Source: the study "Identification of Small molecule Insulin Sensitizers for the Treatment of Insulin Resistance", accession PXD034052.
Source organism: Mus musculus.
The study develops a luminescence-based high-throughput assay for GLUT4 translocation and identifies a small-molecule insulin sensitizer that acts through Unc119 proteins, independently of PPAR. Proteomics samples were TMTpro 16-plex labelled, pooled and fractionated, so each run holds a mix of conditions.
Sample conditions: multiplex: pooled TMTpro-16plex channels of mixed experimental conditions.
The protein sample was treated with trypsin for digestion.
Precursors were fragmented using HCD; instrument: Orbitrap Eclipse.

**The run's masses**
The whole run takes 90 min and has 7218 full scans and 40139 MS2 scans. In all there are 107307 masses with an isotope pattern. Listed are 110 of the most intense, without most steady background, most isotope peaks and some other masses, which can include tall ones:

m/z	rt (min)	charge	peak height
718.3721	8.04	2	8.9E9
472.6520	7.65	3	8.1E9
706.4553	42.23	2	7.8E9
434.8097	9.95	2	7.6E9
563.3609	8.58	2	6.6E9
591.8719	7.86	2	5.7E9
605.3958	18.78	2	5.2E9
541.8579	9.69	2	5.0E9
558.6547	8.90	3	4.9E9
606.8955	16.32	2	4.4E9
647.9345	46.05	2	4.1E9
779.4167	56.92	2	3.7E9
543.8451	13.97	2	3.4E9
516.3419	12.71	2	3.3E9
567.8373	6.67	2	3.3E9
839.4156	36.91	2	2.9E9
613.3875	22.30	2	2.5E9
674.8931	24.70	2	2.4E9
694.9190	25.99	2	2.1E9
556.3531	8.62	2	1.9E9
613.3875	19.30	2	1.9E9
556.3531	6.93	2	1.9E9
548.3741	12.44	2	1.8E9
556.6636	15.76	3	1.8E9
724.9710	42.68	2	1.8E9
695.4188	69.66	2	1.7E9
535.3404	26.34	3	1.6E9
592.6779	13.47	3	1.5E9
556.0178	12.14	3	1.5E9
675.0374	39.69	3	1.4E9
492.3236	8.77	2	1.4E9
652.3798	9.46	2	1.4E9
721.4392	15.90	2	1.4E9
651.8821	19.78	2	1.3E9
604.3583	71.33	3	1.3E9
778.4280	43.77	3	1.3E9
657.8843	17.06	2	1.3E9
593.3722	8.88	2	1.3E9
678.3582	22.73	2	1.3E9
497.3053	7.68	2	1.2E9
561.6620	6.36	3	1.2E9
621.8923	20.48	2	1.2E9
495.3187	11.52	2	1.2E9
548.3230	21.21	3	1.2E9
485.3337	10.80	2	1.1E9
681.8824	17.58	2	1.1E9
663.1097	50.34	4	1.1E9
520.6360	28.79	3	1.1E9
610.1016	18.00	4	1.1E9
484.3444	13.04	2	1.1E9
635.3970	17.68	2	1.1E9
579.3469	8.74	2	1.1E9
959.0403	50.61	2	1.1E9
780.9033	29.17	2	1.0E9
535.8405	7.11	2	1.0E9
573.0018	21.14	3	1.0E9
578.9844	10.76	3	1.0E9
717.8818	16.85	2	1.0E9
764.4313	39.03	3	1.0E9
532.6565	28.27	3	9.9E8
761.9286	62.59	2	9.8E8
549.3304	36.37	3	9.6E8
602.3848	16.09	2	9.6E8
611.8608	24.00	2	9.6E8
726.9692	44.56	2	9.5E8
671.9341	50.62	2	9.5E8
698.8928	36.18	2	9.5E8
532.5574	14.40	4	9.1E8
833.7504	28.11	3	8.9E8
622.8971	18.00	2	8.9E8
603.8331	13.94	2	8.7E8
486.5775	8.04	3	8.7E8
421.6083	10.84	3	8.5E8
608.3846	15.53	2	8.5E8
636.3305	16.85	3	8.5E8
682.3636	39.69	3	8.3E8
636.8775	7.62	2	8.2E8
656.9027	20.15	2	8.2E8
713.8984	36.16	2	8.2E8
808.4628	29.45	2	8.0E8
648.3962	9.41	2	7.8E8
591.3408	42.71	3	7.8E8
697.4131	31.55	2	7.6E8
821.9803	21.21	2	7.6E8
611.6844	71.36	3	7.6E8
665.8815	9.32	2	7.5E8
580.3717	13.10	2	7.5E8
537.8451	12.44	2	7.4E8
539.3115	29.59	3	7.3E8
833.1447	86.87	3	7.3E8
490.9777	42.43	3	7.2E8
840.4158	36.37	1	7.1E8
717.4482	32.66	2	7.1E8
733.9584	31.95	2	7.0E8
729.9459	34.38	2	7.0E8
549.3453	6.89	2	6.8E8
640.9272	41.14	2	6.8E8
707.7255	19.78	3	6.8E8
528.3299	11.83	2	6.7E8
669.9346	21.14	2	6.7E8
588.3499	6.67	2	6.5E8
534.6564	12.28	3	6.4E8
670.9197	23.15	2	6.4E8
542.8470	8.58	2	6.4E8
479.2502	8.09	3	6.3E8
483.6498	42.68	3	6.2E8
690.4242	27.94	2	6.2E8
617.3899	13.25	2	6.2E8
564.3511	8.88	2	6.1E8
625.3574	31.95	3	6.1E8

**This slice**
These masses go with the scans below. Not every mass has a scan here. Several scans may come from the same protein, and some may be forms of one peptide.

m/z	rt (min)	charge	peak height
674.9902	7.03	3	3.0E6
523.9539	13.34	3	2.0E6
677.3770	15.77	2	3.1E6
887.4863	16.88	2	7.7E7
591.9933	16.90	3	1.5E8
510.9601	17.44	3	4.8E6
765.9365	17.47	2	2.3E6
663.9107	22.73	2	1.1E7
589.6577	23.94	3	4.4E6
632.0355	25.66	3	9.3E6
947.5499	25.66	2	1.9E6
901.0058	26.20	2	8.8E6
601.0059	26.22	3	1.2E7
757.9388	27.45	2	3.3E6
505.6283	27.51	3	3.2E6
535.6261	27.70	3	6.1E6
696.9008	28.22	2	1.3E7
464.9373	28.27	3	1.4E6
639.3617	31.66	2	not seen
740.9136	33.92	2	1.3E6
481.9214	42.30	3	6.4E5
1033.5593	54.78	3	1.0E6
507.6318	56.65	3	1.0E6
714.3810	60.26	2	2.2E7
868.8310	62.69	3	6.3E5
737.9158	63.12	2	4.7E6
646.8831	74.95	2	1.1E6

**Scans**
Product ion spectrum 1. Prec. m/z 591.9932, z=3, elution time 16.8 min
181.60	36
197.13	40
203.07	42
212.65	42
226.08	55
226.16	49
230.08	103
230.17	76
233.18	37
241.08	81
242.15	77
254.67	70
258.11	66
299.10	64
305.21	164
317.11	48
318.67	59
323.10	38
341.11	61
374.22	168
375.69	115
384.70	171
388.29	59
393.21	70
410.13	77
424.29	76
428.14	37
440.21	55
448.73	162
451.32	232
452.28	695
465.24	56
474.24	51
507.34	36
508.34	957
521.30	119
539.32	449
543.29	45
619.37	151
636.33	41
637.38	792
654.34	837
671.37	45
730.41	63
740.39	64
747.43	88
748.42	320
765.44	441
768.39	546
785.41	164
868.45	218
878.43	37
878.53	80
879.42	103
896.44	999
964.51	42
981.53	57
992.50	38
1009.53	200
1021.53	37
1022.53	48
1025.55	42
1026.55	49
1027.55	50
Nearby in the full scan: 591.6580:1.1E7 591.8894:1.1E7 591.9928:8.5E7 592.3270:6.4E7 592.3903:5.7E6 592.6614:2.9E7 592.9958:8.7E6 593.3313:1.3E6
Annotated peaks:
m/z 451.32: y1
m/z 226.16: y1++
m/z 508.34: y2
m/z 254.67: y2++
m/z 637.38: y3
m/z 765.44: y4
m/z 878.53: y5
m/z 452.28: b1
m/z 539.32: b2
m/z 654.34: b3
m/z 768.39: b4
m/z 896.44: b5
m/z 1009.53: b6
m/z 619.37: y3-H2O
m/z 747.43: y4-H2O
m/z 748.42: y4-NH3
m/z 374.22: y4-H2O++
m/z 521.30: b2-H2O
m/z 636.33: b3-H2O
m/z 878.43: b5-H2O
m/z 879.42: b5-NH3
m/z 992.50: b6-NH3
m/z 424.29: a1
m/z 740.39: a4
m/z 868.45: a5
m/z 981.53: a6
m/z 203.07: int. SD
m/z 230.08: int. DN
m/z 242.15: int. QL
m/z 258.11: int. QE
m/z 299.10: int. SDN-H2O
m/z 317.11: int. SDN
m/z 305.21: tag ion
Candidate peptides: {"[TMTpro]-FSDNQLQEGK[TMTpro]": 0.99}
Protein: Transgelin-2 (Tagln2, Q9WVA4)

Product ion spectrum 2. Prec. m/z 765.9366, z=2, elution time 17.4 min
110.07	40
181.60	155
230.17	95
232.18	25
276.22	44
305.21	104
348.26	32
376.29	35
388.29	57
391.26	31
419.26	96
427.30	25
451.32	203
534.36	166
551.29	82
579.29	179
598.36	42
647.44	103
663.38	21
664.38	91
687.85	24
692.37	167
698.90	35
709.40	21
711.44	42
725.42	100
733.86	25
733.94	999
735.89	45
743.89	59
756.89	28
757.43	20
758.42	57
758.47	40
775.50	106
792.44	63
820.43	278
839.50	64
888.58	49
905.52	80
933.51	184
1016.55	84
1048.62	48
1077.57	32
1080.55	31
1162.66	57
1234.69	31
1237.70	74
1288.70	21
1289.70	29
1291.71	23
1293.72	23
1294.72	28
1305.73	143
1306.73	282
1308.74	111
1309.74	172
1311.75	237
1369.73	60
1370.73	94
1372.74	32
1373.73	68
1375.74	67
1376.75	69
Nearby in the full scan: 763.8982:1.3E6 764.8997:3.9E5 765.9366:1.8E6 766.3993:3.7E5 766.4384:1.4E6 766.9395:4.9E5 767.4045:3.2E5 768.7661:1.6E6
Annotated peaks:
m/z 451.32: y1
m/z 598.36: y2
m/z 711.44: y3
m/z 839.50: y4
m/z 419.26: b1
m/z 579.29: b2
m/z 692.37: b3
m/z 820.43: b4
m/z 933.51: b5
m/z 1080.55: b6
m/z 534.36: y2-CH4SO
m/z 647.44: y3-CH4SO
m/z 775.50: y4-CH4SO
m/z 888.58: y5-CH4SO
m/z 1048.62: y6-CH4SO
m/z 1016.55: b6-CH4SO
m/z 391.26: a1
m/z 551.29: a2
m/z 664.38: a3
m/z 792.44: a4
m/z 905.52: a5
m/z 733.94: precursor-CH4SO++
m/z 757.43: precursor-NH3++
m/z 305.21: tag ion
Candidate peptides: {"[TMTpro]-NC[Carbamidomethyl]IQLM[Oxidation]K[TMTpro]": 0.99}
Protein: Tripeptidyl-peptidase 2 (Tpp2, Q64514)

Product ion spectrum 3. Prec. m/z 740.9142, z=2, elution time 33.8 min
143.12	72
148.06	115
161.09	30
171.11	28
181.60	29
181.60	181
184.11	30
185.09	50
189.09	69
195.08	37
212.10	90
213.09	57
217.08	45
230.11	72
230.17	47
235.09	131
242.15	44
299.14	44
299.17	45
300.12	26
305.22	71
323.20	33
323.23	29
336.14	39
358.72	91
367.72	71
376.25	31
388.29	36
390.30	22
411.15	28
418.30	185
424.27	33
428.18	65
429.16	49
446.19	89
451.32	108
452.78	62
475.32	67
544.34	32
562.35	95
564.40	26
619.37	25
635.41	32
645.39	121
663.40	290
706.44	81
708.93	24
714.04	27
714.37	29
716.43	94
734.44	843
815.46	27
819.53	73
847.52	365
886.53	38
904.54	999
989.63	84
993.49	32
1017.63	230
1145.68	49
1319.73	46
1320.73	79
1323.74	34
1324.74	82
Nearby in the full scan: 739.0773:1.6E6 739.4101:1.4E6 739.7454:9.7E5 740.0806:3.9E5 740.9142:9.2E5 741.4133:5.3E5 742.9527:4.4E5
Annotated peaks:
m/z 148.06: y1
m/z 235.09: y2
m/z 336.14: y3
m/z 418.30: b1
m/z 475.32: b2
m/z 562.35: b3
m/z 663.40: b4
m/z 734.44: b5
m/z 847.52: b6
m/z 904.54: b7
m/z 1017.63: b8
m/z 1145.68: b9
m/z 217.08: y2-H2O
m/z 446.19: y4-H2O
m/z 544.34: b3-H2O
m/z 645.39: b4-H2O
m/z 716.43: b5-H2O
m/z 886.53: b7-H2O
m/z 390.30: a1
m/z 635.41: a4
m/z 706.44: a5
m/z 819.53: a6
m/z 989.63: a8
m/z 143.12: int. IG-CO
m/z 161.09: int. ST-CO
m/z 171.11: int. IG
m/z 189.09: int. ST
m/z 212.10: int. QT-H2O
m/z 230.11: int. QT
m/z 242.15: int. IQ
m/z 299.17: int. GIQ
m/z 305.22: tag ion
Candidate peptides: {"[TMTpro]-LGSTAIGIQTSE": 0.99}
Protein: Proteasome subunit alpha type-5 (Psma5, Q9Z2U1)

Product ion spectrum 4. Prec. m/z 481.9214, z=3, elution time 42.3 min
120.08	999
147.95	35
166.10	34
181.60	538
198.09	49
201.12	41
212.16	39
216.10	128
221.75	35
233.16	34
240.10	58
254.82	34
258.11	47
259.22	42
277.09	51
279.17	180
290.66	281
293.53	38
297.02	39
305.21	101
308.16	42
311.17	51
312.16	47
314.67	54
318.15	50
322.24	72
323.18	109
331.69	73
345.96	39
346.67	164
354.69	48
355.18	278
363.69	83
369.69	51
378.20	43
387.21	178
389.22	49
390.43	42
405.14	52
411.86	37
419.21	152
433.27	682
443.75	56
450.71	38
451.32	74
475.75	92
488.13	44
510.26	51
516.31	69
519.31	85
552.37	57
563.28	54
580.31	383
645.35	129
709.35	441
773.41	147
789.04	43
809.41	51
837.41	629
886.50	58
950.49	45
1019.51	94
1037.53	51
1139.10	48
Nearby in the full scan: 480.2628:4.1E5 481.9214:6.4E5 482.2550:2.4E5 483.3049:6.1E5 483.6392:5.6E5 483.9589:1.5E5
Annotated peaks:
m/z 279.17: y2
m/z 433.27: b1
m/z 580.31: b2
m/z 709.35: b3
m/z 837.41: b4
m/z 950.49: b5
m/z 1037.53: b6
m/z 389.22: y3-H2O
m/z 516.31: b2-CH4SO
m/z 563.28: b2-NH3
m/z 645.35: b3-CH4SO
m/z 773.41: b4-CH4SO
m/z 886.50: b5-CH4SO
m/z 1019.51: b6-H2O
m/z 809.41: a4
m/z 198.09: int. SQ-H2O
m/z 201.12: int. IS
m/z 216.10: int. SQ
m/z 240.10: int. EQ-H2O
m/z 258.11: int. EQ
m/z 277.09: int. M[Oxidation]E
m/z 405.14: int. M[Oxidation]EQ
m/z 120.08: immonium F
m/z 305.21: tag ion
Candidate peptides: {"[TMTpro]-QM[Oxidation]EQISQFL": 0.99}
Protein: Transgelin-2 (Tagln2, Q9WVA4) (or a close relative)

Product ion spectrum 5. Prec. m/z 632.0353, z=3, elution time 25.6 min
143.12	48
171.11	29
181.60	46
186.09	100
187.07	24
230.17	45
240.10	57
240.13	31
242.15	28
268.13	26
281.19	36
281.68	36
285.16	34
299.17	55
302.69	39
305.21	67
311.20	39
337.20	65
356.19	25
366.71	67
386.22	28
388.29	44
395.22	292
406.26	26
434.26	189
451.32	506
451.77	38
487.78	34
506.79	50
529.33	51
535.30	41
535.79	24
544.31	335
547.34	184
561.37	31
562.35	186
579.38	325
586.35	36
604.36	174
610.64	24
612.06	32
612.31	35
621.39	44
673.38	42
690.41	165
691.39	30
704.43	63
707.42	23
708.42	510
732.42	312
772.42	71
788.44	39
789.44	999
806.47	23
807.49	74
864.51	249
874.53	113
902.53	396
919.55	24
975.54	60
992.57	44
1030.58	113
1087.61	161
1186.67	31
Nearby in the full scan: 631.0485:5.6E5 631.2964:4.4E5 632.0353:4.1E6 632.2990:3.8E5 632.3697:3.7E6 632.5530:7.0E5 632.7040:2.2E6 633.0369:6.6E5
Annotated peaks:
m/z 451.32: y1
m/z 579.38: y2
m/z 708.42: y3
m/z 807.49: y4
m/z 864.51: y5
m/z 992.57: y6
m/z 434.26: b1
m/z 547.34: b2
m/z 604.36: b3
m/z 732.42: b4
m/z 789.44: b5
m/z 902.53: b6
m/z 1030.58: b7
m/z 1087.61: b8
m/z 1186.67: b9
m/z 561.37: y2-H2O
m/z 562.35: y2-NH3
m/z 281.68: y2-NH3++
m/z 690.41: y3-H2O
m/z 691.39: y3-NH3
m/z 975.54: y6-NH3
m/z 487.78: y6-H2O++
m/z 529.33: b2-H2O
m/z 586.35: b3-H2O
m/z 772.42: b5-NH3
m/z 406.26: a1
m/z 704.43: a4
m/z 874.53: a6
m/z 143.12: int. LG-CO
m/z 171.11: int. LG
m/z 186.09: int. GQ
m/z 242.15: int. LQ
m/z 285.16: int. QGV
m/z 299.17: int. LGQ
m/z 356.19: int. LGQG
m/z 305.21: tag ion
Candidate peptides: {"[TMTpro]-ELGQGLQGVEQK[TMTpro]": 0.99}
Protein: Cytoskeleton-associated protein 4 (Ckap4, Q8BMK4)

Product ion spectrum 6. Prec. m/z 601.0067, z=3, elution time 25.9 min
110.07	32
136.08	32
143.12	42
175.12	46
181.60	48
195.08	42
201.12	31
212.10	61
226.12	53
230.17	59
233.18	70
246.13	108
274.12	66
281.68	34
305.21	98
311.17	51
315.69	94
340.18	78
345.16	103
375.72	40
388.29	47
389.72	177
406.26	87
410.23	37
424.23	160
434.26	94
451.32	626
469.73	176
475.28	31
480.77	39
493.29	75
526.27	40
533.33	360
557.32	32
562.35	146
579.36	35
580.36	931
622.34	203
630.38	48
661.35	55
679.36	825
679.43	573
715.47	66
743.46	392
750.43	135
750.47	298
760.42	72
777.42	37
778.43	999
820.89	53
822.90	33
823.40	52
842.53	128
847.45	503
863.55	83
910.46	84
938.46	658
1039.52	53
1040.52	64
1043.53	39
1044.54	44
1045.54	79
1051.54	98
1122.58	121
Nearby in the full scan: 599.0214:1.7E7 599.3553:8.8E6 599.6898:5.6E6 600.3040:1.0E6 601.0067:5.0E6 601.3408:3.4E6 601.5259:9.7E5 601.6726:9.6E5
Annotated peaks:
m/z 451.32: y1
m/z 580.36: y2
m/z 679.43: y3
m/z 750.47: y4
m/z 863.55: y5
m/z 406.26: b1
m/z 493.29: b2
m/z 622.34: b3
m/z 679.36: b4
m/z 778.43: b5
m/z 938.46: b6
m/z 1051.54: b7
m/z 1122.58: b8
m/z 562.35: y2-H2O
m/z 281.68: y2-H2O++
m/z 475.28: b2-H2O
m/z 661.35: b4-H2O
m/z 760.42: b5-H2O
m/z 750.43: a5
m/z 910.46: a6
m/z 246.13: int. C[Carbamidomethyl]L-CO
m/z 274.12: int. C[Carbamidomethyl]L
m/z 345.16: int. C[Carbamidomethyl]LA
m/z 305.21: tag ion
Candidate peptides: {"[TMTpro]-TSEGVC[Carbamidomethyl]LAVEK[TMTpro]": 0.99}
Protein: Proteasome subunit alpha type-5 (Psma5, Q9Z2U1)

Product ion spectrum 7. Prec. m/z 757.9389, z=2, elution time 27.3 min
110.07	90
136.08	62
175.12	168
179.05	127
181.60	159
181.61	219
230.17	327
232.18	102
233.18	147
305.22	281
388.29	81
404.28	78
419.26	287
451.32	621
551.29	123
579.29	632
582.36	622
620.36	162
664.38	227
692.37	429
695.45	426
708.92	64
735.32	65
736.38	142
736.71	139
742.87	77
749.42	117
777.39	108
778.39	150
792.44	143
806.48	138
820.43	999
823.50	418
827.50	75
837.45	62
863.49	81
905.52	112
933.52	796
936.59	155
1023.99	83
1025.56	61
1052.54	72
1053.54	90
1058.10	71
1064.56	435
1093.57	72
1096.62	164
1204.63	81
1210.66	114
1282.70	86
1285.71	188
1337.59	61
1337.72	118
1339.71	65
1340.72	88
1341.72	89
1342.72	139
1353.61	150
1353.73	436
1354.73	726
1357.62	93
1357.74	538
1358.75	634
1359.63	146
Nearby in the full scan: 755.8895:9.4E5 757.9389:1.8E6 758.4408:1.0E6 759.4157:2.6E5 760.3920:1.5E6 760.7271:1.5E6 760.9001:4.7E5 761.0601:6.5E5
Against scan 2, this peptide measures about 16.00 Da lighter. Recurring here: that scan's b1, b2, b3, b4, b5 and y1. Shifted by that mass: that scan's b6 to 1064.56, y2 to 582.36, y3 to 695.45, y4 to 823.50.
Annotated peaks:
m/z 451.32: y1
m/z 582.36: y2
m/z 695.45: y3
m/z 823.50: y4
m/z 936.59: y5
m/z 1096.62: y6
m/z 419.26: b1
m/z 579.29: b2
m/z 692.37: b3
m/z 820.43: b4
m/z 933.52: b5
m/z 1064.56: b6
m/z 806.48: y4-NH3
m/z 551.29: a2
m/z 664.38: a3
m/z 792.44: a4
m/z 905.52: a5
m/z 749.42: precursor-NH3++
m/z 305.22: tag ion
Candidate peptides: {"[TMTpro]-NC[Carbamidomethyl]IQLMK[TMTpro]": 0.99}
Protein: Tripeptidyl-peptidase 2 (Tpp2, Q64514)

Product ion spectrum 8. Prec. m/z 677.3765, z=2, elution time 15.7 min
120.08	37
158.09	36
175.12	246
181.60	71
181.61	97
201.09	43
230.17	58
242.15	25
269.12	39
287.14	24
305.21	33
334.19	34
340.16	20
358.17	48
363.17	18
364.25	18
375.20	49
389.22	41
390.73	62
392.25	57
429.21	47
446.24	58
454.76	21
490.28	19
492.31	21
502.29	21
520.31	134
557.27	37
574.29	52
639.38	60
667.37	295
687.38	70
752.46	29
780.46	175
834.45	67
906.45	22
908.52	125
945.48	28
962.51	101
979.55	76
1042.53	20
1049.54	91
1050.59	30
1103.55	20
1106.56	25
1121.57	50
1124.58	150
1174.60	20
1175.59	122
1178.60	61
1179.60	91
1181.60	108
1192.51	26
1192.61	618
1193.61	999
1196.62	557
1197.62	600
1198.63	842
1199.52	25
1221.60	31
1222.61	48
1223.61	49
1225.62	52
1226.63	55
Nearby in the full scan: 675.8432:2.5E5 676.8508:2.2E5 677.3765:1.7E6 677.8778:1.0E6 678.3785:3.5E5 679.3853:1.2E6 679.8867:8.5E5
Annotated peaks:
m/z 175.12: y1
m/z 375.20: y3
m/z 446.24: y4
m/z 574.29: y5
m/z 687.38: y6
m/z 834.45: y7
m/z 962.51: y8
m/z 392.25: b1
m/z 520.31: b2
m/z 667.37: b3
m/z 780.46: b4
m/z 908.52: b5
m/z 979.55: b6
m/z 1050.59: b7
m/z 158.09: y1-NH3
m/z 287.14: y2-NH3
m/z 358.17: y3-NH3
m/z 429.21: y4-NH3
m/z 557.27: y5-NH3
m/z 945.48: y8-NH3
m/z 502.29: b2-H2O
m/z 364.25: a1
m/z 492.31: a2
m/z 639.38: a3
m/z 752.46: a4
m/z 389.22: int. QFL
m/z 120.08: immonium F
m/z 305.21: tag ion
Candidate peptides: {"[TMTpro]-SQFLQAAER": 0.99}
Protein: Transgelin-2 (Tagln2, Q9WVA4)

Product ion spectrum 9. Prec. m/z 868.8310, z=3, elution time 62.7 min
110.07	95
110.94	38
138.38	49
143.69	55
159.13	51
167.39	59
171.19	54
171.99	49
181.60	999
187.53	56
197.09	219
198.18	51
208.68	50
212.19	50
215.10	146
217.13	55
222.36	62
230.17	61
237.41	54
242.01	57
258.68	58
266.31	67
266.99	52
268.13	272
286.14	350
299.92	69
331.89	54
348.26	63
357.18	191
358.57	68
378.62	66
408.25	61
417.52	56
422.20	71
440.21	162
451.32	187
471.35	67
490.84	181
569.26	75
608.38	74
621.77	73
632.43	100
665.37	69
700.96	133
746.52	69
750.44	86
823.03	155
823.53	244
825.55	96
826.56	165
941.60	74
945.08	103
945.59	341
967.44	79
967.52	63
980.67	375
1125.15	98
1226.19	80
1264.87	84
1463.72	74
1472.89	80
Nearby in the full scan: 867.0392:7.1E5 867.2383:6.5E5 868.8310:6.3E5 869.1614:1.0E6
Annotated peaks:
m/z 451.32: y1
m/z 980.67: y3
m/z 490.84: y3++
m/z 632.43: y6++
m/z 700.96: y7++
m/z 823.03: y9++
m/z 945.08: y11++
m/z 215.10: b2
m/z 286.14: b3
m/z 357.18: b4
m/z 197.09: b2-H2O
m/z 268.13: b3-H2O
m/z 440.21: b5-H2O
m/z 569.26: b6-H2O
m/z 665.37: int. PFHGLL
m/z 110.07: immonium H
m/z 823.53: y9++ iso1
Candidate peptides: {"[Acetyl]-ATAATEEPFPFHGLLPK[TMTpro]K[TMTpro]": 0.99}
Protein: Tripeptidyl-peptidase 2 (Tpp2, Q64514)

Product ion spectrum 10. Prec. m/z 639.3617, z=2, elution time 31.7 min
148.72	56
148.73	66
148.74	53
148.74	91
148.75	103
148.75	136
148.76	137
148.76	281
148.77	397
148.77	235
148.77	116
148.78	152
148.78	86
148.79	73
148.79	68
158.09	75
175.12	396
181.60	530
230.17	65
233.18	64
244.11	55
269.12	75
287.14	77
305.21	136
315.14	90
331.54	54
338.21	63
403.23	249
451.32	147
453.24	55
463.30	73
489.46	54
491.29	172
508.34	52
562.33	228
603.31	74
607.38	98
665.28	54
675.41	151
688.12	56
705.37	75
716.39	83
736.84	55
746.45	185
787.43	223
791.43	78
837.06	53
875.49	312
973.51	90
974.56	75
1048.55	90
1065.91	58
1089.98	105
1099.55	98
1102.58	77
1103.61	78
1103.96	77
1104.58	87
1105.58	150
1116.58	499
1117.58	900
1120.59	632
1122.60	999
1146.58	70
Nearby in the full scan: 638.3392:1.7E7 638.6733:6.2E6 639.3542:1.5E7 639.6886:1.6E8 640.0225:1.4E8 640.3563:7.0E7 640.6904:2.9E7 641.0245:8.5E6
Annotated peaks:
m/z 175.12: y1
m/z 403.23: y3
m/z 603.31: y5
m/z 716.39: y6
m/z 787.43: y7
m/z 491.29: b1
m/z 562.33: b2
m/z 675.41: b3
m/z 746.45: b4
m/z 875.49: b5
m/z 974.56: b6
m/z 1103.61: b7
m/z 158.09: y1-NH3
m/z 287.14: y2-NH3
m/z 463.30: a1
m/z 305.21: tag ion
Candidate peptides: {"[TMTpro]-WALAEVER": 0.99}
Protein: Laminin subunit alpha-5 (Lama5, Q61001)

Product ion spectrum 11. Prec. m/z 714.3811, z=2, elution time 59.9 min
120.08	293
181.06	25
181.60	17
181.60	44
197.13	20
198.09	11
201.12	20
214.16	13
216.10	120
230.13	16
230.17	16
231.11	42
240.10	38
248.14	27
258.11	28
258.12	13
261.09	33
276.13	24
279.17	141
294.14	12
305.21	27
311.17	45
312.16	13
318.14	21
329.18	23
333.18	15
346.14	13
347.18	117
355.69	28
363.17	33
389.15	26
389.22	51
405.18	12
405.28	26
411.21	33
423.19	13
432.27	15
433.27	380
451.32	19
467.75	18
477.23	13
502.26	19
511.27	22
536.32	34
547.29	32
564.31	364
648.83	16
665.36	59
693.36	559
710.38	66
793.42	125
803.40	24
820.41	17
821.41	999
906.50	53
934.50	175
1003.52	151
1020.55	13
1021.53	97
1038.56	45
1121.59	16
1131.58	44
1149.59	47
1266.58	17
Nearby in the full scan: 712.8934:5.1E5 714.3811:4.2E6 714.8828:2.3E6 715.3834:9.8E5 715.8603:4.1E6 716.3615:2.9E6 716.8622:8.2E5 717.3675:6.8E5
Compared with scan 4, the neutral mass is about 15.99 Da lighter. Recurring here: that scan's b1 and y2. Shifted by that mass: scan 4's b2 to 564.31, b3 to 693.36, b4 to 821.41, b5 to 934.50, b6 to 1021.53.
Annotated peaks:
m/z 279.17: y2
m/z 433.27: b1
m/z 564.31: b2
m/z 693.36: b3
m/z 821.41: b4
m/z 934.50: b5
m/z 1021.53: b6
m/z 1149.59: b7
m/z 389.22: y3-H2O
m/z 477.23: y4-NH3
m/z 547.29: b2-NH3
m/z 803.40: b4-H2O
m/z 1003.52: b6-H2O
m/z 1131.58: b7-H2O
m/z 405.28: a1
m/z 536.32: a2
m/z 665.36: a3
m/z 793.42: a4
m/z 906.50: a5
m/z 1121.59: a7
m/z 198.09: int. SQ-H2O
m/z 201.12: int. IS
m/z 216.10: int. SQ
m/z 240.10: int. EQ-H2O
m/z 248.14: int. QF-CO
m/z 258.11: int. EQ
m/z 261.09: int. ME
m/z 276.13: int. QF
m/z 311.17: int. QIS-H2O
m/z 329.18: int. QIS
m/z 363.17: int. SQF
m/z 389.15: int. MEQ
m/z 120.08: immonium F
m/z 305.21: tag ion
Candidate peptides: {"[TMTpro]-QMEQISQFL": 0.99}
Protein: Transgelin-2 (Tagln2, Q9WVA4) (or a close relative)

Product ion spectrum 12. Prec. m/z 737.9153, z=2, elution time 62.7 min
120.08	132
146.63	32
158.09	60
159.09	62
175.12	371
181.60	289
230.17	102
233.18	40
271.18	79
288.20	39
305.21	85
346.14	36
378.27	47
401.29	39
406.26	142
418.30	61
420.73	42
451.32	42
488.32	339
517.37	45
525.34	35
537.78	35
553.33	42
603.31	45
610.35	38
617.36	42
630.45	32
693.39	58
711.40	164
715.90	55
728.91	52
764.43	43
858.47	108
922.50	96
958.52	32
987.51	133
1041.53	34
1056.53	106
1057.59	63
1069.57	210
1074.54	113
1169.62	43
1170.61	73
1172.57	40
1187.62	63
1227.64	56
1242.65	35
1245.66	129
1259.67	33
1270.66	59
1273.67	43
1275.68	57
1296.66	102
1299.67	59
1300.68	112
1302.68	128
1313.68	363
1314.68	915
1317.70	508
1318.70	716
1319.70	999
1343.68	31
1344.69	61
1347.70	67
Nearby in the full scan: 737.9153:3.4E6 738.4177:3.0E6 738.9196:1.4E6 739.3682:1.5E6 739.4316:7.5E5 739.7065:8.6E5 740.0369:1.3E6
Annotated peaks:
m/z 175.12: y1
m/z 288.20: y2
m/z 401.29: y3
m/z 488.32: y4
m/z 617.36: y5
m/z 764.43: y6
m/z 922.50: y8
m/z 1069.57: y9
m/z 406.26: b1
m/z 553.33: b2
m/z 610.35: b3
m/z 711.40: b4
m/z 858.47: b5
m/z 987.51: b6
m/z 1074.54: b7
m/z 1187.62: b8
m/z 158.09: y1-NH3
m/z 271.18: y2-NH3
m/z 693.39: b4-H2O
m/z 1056.53: b7-H2O
m/z 1169.62: b8-H2O
m/z 378.27: a1
m/z 525.34: a2
m/z 728.91: precursor-H2O++
m/z 120.08: immonium F
m/z 305.21: tag ion
Candidate peptides: {"[TMTpro]-TFGTFESLLR": 0.99}
Protein: Cytoskeleton-associated protein 4 (Ckap4, Q8BMK4)

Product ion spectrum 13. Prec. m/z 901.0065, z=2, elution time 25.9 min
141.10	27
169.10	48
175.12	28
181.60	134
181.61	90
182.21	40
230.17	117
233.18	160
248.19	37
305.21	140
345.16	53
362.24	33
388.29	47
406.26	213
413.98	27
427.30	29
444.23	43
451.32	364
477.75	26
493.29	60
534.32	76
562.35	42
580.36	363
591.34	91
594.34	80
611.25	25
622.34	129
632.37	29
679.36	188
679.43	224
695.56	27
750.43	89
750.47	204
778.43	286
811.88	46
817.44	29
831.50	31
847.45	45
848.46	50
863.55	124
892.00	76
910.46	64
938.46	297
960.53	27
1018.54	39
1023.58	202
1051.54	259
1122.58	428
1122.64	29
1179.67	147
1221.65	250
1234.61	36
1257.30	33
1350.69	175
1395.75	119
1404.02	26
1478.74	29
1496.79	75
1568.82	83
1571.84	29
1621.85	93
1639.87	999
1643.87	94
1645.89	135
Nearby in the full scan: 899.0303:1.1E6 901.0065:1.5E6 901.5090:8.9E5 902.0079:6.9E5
Same neutral mass as scan 6, at another charge and at about the same time. Recurring here: that scan's b6, b7, b8, y1, y2, y3, y4 and y5.
Annotated peaks:
m/z 451.32: y1
m/z 580.36: y2
m/z 679.43: y3
m/z 750.47: y4
m/z 863.55: y5
m/z 1023.58: y6
m/z 1122.64: y7
m/z 1179.67: y8
m/z 1395.75: y10
m/z 406.26: b1
m/z 493.29: b2
m/z 622.34: b3
m/z 679.36: b4
m/z 778.43: b5
m/z 938.46: b6
m/z 1051.54: b7
m/z 1122.58: b8
m/z 1221.65: b9
m/z 1350.69: b10
m/z 562.35: y2-H2O
m/z 594.34: a3
m/z 750.43: a5
m/z 910.46: a6
m/z 892.00: precursor-H2O++
m/z 345.16: int. C[Carbamidomethyl]LA
m/z 444.23: int. VC[Carbamidomethyl]LA
m/z 305.21: tag ion
Candidate peptides: {"[TMTpro]-TSEGVC[Carbamidomethyl]LAVEK[TMTpro]": 0.99}
Protein: Proteasome subunit alpha type-5 (Psma5, Q9Z2U1)

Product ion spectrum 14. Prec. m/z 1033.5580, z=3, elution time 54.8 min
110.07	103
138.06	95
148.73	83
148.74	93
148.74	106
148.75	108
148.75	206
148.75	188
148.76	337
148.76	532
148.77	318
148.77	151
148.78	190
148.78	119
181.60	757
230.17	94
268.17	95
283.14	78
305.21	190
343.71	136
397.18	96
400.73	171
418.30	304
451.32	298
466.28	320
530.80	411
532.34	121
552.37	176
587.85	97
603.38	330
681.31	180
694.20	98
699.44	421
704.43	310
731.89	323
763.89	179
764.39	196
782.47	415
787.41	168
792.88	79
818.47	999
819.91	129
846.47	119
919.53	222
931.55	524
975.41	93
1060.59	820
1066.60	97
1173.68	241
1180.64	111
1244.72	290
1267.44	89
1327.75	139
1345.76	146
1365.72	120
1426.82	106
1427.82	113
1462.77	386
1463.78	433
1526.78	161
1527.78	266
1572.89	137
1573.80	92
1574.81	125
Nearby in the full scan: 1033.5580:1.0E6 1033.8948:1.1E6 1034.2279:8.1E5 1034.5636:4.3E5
Annotated peaks:
m/z 451.32: y1
m/z 552.37: y2
m/z 699.44: y3
m/z 846.47: y4
m/z 1526.78: y10
m/z 763.89: y10++
m/z 418.30: b1
m/z 532.34: b2
m/z 603.38: b3
m/z 704.43: b4
m/z 818.47: b5
m/z 931.55: b6
m/z 1060.59: b7
m/z 1173.68: b8
m/z 1244.72: b9
m/z 1345.76: b10
m/z 1572.89: b12
m/z 782.47: y4-CH4SO
m/z 919.53: y5-CH4SO
m/z 1066.60: y6-CH4SO
m/z 1180.64: y7-CH4SO
m/z 1365.72: y9-CH4SO
m/z 1462.77: y10-CH4SO
m/z 731.89: y10-CH4SO++
m/z 1327.75: b10-H2O
m/z 1426.82: b11-H2O
m/z 283.14: int. QPG
m/z 397.18: int. PGQN
m/z 681.31: int. PGQNFH
m/z 110.07: immonium H
m/z 305.21: tag ion
m/z 764.39: y10++ iso1
m/z 1427.82: b11-H2O iso1
m/z 1463.78: y10-CH4SO iso1
m/z 1527.78: y10 iso1
Candidate peptides: {"[TMTpro]-LNATNIELATVQPGQNFHM[Oxidation]FTK[TMTpro]": 0.99}
Protein: Proteasome subunit alpha type-5 (Psma5, Q9Z2U1)

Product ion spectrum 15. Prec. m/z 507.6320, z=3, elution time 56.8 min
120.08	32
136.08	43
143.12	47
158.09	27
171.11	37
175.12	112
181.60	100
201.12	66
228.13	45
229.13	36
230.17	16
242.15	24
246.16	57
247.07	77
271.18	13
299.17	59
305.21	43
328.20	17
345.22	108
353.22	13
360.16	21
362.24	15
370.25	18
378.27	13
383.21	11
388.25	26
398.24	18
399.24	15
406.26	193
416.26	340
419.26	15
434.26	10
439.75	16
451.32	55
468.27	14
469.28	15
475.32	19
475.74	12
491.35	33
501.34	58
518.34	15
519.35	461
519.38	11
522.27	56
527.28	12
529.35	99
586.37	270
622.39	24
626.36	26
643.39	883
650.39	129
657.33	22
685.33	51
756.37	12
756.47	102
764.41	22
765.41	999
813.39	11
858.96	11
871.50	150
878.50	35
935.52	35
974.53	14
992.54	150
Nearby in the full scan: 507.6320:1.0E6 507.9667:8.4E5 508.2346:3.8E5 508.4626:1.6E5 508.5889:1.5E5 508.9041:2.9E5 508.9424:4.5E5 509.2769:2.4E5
Annotated peaks:
m/z 175.12: y1
m/z 246.16: y2
m/z 345.22: y3
m/z 416.26: y4
m/z 529.35: y5
m/z 586.37: y6
m/z 643.39: y7
m/z 756.47: y8
m/z 871.50: y9
m/z 406.26: b1
m/z 519.35: b2
m/z 650.39: b3
m/z 765.41: b4
m/z 878.50: b5
m/z 935.52: b6
m/z 992.54: b7
m/z 158.09: y1-NH3
m/z 229.13: y2-NH3
m/z 328.20: y3-NH3
m/z 399.24: y4-NH3
m/z 626.36: y7-NH3
m/z 501.34: b2-H2O
m/z 974.53: b7-H2O
m/z 378.27: a1
m/z 491.35: a2
m/z 622.39: a3
m/z 143.12: int. LG-CO
m/z 171.11: int. LG
m/z 228.13: int. LGG
m/z 242.15: int. GLA
m/z 247.07: int. MN[Deamidated]
m/z 299.17: int. GGLA
m/z 360.16: int. LMN[Deamidated]
m/z 305.21: tag ion
Candidate peptides: {"[TMTpro]-TLMN[Deamidated]LGGLAVAR": 0.99}
Protein: Transgelin-2 (Tagln2, Q9WVA4)

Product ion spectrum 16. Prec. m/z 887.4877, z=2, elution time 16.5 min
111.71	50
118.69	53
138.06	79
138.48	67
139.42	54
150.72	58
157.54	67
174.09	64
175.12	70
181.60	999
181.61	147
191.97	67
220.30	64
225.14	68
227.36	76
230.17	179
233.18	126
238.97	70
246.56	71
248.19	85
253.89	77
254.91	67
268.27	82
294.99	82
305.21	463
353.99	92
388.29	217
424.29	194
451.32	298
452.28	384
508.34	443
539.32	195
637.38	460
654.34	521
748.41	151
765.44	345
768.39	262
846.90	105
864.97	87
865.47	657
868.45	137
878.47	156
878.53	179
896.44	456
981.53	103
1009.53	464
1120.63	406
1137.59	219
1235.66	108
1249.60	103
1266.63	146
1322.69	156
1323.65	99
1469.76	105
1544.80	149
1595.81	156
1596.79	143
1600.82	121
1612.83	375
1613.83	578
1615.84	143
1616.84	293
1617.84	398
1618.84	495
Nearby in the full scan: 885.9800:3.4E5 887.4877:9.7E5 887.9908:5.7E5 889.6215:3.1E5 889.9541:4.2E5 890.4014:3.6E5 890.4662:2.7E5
Same neutral mass as scan 1, at another charge and at about the same time. Shared peaks include that scan's b4, b5, b6, y1, y2, y3, y4 and y5.
Annotated peaks:
m/z 451.32: y1
m/z 508.34: y2
m/z 637.38: y3
m/z 765.44: y4
m/z 878.53: y5
m/z 1120.63: y7
m/z 1235.66: y8
m/z 1322.69: y9
m/z 452.28: b1
m/z 539.32: b2
m/z 654.34: b3
m/z 768.39: b4
m/z 896.44: b5
m/z 1009.53: b6
m/z 1137.59: b7
m/z 1266.63: b8
m/z 1323.65: b9
m/z 748.41: y4-NH3
m/z 1249.60: b8-NH3
m/z 424.29: a1
m/z 868.45: a5
m/z 981.53: a6
m/z 878.47: precursor-H2O++
m/z 305.21: tag ion
Candidate peptides: {"[TMTpro]-FSDNQLQEGK[TMTpro]": 0.99}
Protein: Transgelin-2 (Tagln2, Q9WVA4)

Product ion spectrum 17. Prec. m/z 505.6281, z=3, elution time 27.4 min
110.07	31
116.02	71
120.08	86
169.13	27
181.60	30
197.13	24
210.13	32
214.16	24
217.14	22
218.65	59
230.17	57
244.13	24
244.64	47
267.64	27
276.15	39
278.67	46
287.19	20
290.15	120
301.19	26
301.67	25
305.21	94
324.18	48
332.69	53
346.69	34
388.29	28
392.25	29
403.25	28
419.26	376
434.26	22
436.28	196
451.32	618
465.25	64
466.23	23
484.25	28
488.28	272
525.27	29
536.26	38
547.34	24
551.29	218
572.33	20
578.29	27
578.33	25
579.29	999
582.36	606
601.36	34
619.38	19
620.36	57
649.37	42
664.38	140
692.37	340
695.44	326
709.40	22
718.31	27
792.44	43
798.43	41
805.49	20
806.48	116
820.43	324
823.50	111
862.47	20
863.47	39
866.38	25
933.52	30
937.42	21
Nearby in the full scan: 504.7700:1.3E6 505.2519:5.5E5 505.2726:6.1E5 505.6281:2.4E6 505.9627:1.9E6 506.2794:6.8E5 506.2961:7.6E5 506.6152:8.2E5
Same neutral mass as scan 7, in a different charge state and at about the same time. Shared peaks include that scan's b2, b3, b4, b5, y1, y2, y3 and y4.
Annotated peaks:
m/z 451.32: y1
m/z 582.36: y2
m/z 695.44: y3
m/z 823.50: y4
m/z 419.26: b1
m/z 579.29: b2
m/z 692.37: b3
m/z 820.43: b4
m/z 933.52: b5
m/z 805.49: y4-H2O
m/z 806.48: y4-NH3
m/z 551.29: a2
m/z 664.38: a3
m/z 792.44: a4
m/z 305.21: tag ion
Candidate peptides: {"[TMTpro]-NC[Carbamidomethyl]IQLMK[TMTpro]": 0.99}
Protein: Tripeptidyl-peptidase 2 (Tpp2, Q64514)

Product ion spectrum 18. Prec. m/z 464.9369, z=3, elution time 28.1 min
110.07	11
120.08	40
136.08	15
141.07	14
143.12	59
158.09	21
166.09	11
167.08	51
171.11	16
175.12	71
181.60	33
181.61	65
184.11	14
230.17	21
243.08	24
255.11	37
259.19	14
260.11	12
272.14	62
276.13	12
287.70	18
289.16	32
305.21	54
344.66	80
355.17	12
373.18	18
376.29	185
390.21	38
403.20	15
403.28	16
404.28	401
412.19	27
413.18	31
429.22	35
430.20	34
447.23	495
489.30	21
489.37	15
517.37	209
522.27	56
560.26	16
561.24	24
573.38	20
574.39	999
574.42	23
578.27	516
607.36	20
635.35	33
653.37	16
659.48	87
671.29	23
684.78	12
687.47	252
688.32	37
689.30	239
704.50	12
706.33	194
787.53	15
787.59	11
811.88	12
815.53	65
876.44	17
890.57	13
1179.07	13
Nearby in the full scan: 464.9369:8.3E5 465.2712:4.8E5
Annotated peaks:
m/z 175.12: y1
m/z 289.16: y2
m/z 390.21: y3
m/z 447.23: y4
m/z 578.27: y5
m/z 706.33: y6
m/z 876.44: y8
m/z 404.28: b1
m/z 517.37: b2
m/z 574.39: b3
m/z 687.47: b4
m/z 815.53: b5
m/z 158.09: y1-NH3
m/z 272.14: y2-NH3
m/z 373.18: y3-NH3
m/z 429.22: y4-H2O
m/z 430.20: y4-NH3
m/z 560.26: y5-H2O
m/z 561.24: y5-NH3
m/z 688.32: y6-H2O
m/z 689.30: y6-NH3
m/z 344.66: y6-H2O++
m/z 376.29: a1
m/z 489.37: a2
m/z 659.48: a4
m/z 787.53: a5
m/z 143.12: int. IG-CO
m/z 171.11: int. IG
m/z 260.11: int. QM
m/z 305.21: tag ion
Candidate peptides: {"[TMTpro]-VIGLQMGTNR": 0.99}
Protein: Transgelin-2 (Tagln2, Q9WVA4)

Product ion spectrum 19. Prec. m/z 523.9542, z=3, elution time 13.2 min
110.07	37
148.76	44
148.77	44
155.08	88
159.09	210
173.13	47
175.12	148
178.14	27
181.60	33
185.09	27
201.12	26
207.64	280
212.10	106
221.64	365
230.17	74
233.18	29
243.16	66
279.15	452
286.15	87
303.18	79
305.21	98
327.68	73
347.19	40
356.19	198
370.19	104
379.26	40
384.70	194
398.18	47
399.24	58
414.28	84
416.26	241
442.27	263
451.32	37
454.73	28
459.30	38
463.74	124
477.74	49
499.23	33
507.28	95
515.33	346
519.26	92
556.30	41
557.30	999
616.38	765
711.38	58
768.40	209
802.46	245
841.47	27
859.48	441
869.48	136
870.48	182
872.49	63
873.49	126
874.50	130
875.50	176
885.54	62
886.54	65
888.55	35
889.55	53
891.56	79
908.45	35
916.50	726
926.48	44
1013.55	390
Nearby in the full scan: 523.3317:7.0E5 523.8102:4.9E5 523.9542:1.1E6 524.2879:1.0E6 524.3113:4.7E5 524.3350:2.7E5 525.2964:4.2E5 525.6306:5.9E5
Annotated peaks:
m/z 175.12: y1
m/z 303.18: y2
m/z 416.26: y3
m/z 515.33: y4
m/z 616.38: y5
m/z 802.46: y6
m/z 859.48: y7
m/z 916.50: y8
m/z 1013.55: y9
m/z 507.28: y9++
m/z 442.27: b1
m/z 221.64: b1++
m/z 557.30: b2
m/z 279.15: b2++
m/z 327.68: b3++
m/z 711.38: b4
m/z 356.19: b4++
m/z 768.40: b5
m/z 384.70: b5++
m/z 477.74: b6++
m/z 286.15: y2-NH3
m/z 399.24: y3-NH3
m/z 841.47: y7-H2O
m/z 347.19: b4-H2O++
m/z 519.26: b7-H2O++
m/z 414.28: a1
m/z 155.08: int. PG
m/z 173.13: int. TV-CO
m/z 201.12: int. TV
m/z 212.10: int. PGG
m/z 398.18: int. PGGW
m/z 499.23: int. PGGWT
m/z 110.07: immonium H
m/z 159.09: immonium W
m/z 305.21: tag ion
Candidate peptides: {"[TMTpro]-HDPGGWTVIQR": 0.99}
Protein: Angiopoietin-related protein 2 (Angptl2, Q9R045)

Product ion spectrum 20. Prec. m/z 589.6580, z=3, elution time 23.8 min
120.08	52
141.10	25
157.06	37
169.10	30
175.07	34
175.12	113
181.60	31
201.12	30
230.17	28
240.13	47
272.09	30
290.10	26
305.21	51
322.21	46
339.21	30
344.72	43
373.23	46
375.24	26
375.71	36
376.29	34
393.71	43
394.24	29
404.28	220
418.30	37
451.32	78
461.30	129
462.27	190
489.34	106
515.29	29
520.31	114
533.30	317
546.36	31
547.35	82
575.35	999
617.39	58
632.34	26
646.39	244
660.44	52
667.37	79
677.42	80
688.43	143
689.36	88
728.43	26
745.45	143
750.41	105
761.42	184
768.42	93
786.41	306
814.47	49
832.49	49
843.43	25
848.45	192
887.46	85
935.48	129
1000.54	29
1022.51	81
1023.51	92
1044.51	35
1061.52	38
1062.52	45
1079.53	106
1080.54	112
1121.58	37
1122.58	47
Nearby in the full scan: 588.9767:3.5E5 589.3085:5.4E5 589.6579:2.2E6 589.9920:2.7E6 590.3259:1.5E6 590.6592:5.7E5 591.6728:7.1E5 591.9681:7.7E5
Annotated peaks:
m/z 175.12: y1
m/z 375.24: y3
m/z 462.27: y4
m/z 533.30: y5
m/z 646.39: y6
m/z 761.42: y7
m/z 848.45: y8
m/z 935.48: y9
m/z 1022.51: y10
m/z 1079.53: y11
m/z 404.28: b1
m/z 461.30: b2
m/z 575.35: b3
m/z 688.43: b4
m/z 745.45: b5
m/z 832.49: b6
m/z 1121.58: b9
m/z 515.29: y5-H2O
m/z 1061.52: y11-H2O
m/z 728.43: b5-NH3
m/z 814.47: b6-H2O
m/z 376.29: a1
m/z 547.35: a3
m/z 660.44: a4
m/z 157.06: int. SS-H2O
m/z 175.07: int. SS
m/z 201.12: int. TV
m/z 272.09: int. SSD-H2O
m/z 290.10: int. SSD
m/z 305.21: tag ion
m/z 1023.51: y10 iso1
m/z 1062.52: y11-H2O iso1
m/z 1080.54: y11 iso1
m/z 1122.58: b9 iso1
Candidate peptides: {"[TMTpro]-VGNLGSSSDLASTVR": 0.99}
Protein: Cytoskeleton-associated protein 4 (Ckap4, Q8BMK4)

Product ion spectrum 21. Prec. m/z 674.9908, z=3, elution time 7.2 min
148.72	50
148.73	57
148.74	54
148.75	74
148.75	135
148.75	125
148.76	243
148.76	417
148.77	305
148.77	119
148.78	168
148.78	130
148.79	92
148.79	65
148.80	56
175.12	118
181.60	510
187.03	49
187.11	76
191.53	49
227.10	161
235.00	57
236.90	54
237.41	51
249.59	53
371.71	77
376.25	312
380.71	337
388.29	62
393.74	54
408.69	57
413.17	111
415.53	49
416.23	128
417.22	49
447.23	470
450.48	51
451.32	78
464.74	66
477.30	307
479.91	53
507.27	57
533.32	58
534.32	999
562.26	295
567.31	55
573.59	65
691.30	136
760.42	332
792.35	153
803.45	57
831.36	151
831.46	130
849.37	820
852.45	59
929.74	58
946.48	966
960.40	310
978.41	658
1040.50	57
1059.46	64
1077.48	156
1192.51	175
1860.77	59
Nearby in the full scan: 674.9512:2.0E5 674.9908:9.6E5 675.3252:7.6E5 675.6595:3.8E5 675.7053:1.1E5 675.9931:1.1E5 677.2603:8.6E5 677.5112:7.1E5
Annotated peaks:
m/z 175.12: y1
m/z 447.23: y4
m/z 562.26: y5
m/z 691.30: y6
m/z 792.35: y7
m/z 849.37: y8
m/z 978.41: y9
m/z 1077.48: y10
m/z 1192.51: y11
m/z 376.25: b1
m/z 477.30: b2
m/z 534.32: b3
m/z 760.42: b5
m/z 831.46: b6
m/z 946.48: b7
m/z 831.36: y8-H2O
m/z 960.40: y9-H2O
m/z 1059.46: y10-H2O
m/z 803.45: a6
m/z 227.10: int. PE
m/z 413.17: int. PEAD
Candidate peptides: {"[TMTpro]-ATGPEADVEGTEDGSQR": 0.99}
Protein: Angiopoietin-related protein 2 (Angptl2, Q9R045)

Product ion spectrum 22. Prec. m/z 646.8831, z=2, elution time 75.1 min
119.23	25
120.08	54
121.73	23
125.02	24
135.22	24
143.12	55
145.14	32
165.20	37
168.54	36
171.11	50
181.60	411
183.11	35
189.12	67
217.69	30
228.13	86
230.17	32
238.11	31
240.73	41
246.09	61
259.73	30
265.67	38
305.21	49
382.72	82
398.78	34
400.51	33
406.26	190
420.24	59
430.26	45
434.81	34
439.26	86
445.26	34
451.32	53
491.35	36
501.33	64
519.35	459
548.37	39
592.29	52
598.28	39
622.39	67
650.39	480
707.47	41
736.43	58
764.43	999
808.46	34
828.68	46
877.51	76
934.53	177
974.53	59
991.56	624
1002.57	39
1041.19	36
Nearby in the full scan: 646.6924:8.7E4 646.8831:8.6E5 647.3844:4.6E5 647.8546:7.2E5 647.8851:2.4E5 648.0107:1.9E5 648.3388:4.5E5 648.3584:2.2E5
Compared with scan 15, this peptide measures about 228.12 Da lighter. Shared peaks include scan 15's b1, b2 and b3. Shifted by that mass: scan 15's b7 to 764.43 (b4 here).
Annotated peaks:
m/z 189.12: y2
m/z 406.26: b1
m/z 519.35: b2
m/z 650.39: b3
m/z 764.43: b4
m/z 877.51: b5
m/z 934.53: b6
m/z 991.56: b7
m/z 171.11: y2-H2O
m/z 501.33: b2-H2O
m/z 974.53: b7-NH3
m/z 491.35: a2
m/z 622.39: a3
m/z 736.43: a4
m/z 228.13: int. NL
m/z 246.09: int. MN
m/z 305.21: tag ion
Candidate peptides: {"[TMTpro]-TLMNLGGLAV": 0.99}
Protein: Transgelin-2 (Tagln2, Q9WVA4)

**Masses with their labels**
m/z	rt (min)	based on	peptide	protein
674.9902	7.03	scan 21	[TMTpro]-ATGPEADVEGTEDGSQR	Angptl2
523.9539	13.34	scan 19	[TMTpro]-HDPGGWTVIQR	Angptl2
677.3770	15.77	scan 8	[TMTpro]-SQFLQAAER	Tagln2
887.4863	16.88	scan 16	[TMTpro]-FSDNQLQEGK[TMTpro]	Tagln2
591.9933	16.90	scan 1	[TMTpro]-FSDNQLQEGK[TMTpro]	Tagln2
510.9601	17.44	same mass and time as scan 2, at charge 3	[TMTpro]-NC[Carbamidomethyl]IQLM[Oxidation]K[TMTpro]	Tpp2
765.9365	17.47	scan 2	[TMTpro]-NC[Carbamidomethyl]IQLM[Oxidation]K[TMTpro]	Tpp2
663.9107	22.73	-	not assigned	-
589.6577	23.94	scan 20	[TMTpro]-VGNLGSSSDLASTVR	Ckap4
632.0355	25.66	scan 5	[TMTpro]-ELGQGLQGVEQK[TMTpro]	Ckap4
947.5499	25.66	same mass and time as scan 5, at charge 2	[TMTpro]-ELGQGLQGVEQK[TMTpro]	Ckap4
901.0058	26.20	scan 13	[TMTpro]-TSEGVC[Carbamidomethyl]LAVEK[TMTpro]	Psma5
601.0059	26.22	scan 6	[TMTpro]-TSEGVC[Carbamidomethyl]LAVEK[TMTpro]	Psma5
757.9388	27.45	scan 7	[TMTpro]-NC[Carbamidomethyl]IQLMK[TMTpro]	Tpp2
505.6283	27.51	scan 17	[TMTpro]-NC[Carbamidomethyl]IQLMK[TMTpro]	Tpp2
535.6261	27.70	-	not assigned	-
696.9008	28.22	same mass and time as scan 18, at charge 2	[TMTpro]-VIGLQMGTNR	Tagln2
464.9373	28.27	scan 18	[TMTpro]-VIGLQMGTNR	Tagln2
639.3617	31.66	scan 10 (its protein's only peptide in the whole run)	[TMTpro]-WALAEVER	Lama5 (rests on one peptide)
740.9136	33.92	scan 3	[TMTpro]-LGSTAIGIQTSE	Psma5
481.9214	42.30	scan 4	[TMTpro]-QM[Oxidation]EQISQFL	Tagln2 (or a close relative)
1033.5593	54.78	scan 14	[TMTpro]-LNATNIELATVQPGQNFHM[Oxidation]FTK[TMTpro]	Psma5
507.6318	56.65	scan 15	[TMTpro]-TLMN[Deamidated]LGGLAVAR	Tagln2
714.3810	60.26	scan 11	[TMTpro]-QMEQISQFL	Tagln2 (or a close relative)
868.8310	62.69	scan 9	[Acetyl]-ATAATEEPFPFHGLLPK[TMTpro]K[TMTpro]	Tpp2
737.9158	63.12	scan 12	[TMTpro]-TFGTFESLLR	Ckap4
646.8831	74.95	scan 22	[TMTpro]-TLMNLGGLAV	Tagln2

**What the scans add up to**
- Scans 1, 4, 8, 11, 15, 16, 18 and 22: 6 peptides of Transgelin-2 (Tagln2, Q9WVA4). These scans cover residues 89-102, 128-139, 162-171 and 173-182 of its 199 residues. 1 of the peptides could also come from a close relative.
- Scans 2, 7, 9 and 17: 2 peptides of Tripeptidyl-peptidase 2 (Tpp2, Q64514). These scans cover residues 2-19 and 1230-1236 of its 1262 residues.
- Scans 3, 6, 13 and 14: 3 peptides of Proteasome subunit alpha type-5 (Psma5, Q9Z2U1). These scans cover residues 33-52 and 210-231 of its 241 residues.
- Scans 5, 12 and 20: 3 peptides of Cytoskeleton-associated protein 4 (Ckap4, Q8BMK4). These scans cover residues 129-140, 147-156 and 435-449 of its 575 residues.
- Scans 19 and 21: 2 peptides of Angiopoietin-related protein 2 (Angptl2, Q9R045). These scans cover residues 20-36 and 311-321 of its 493 residues.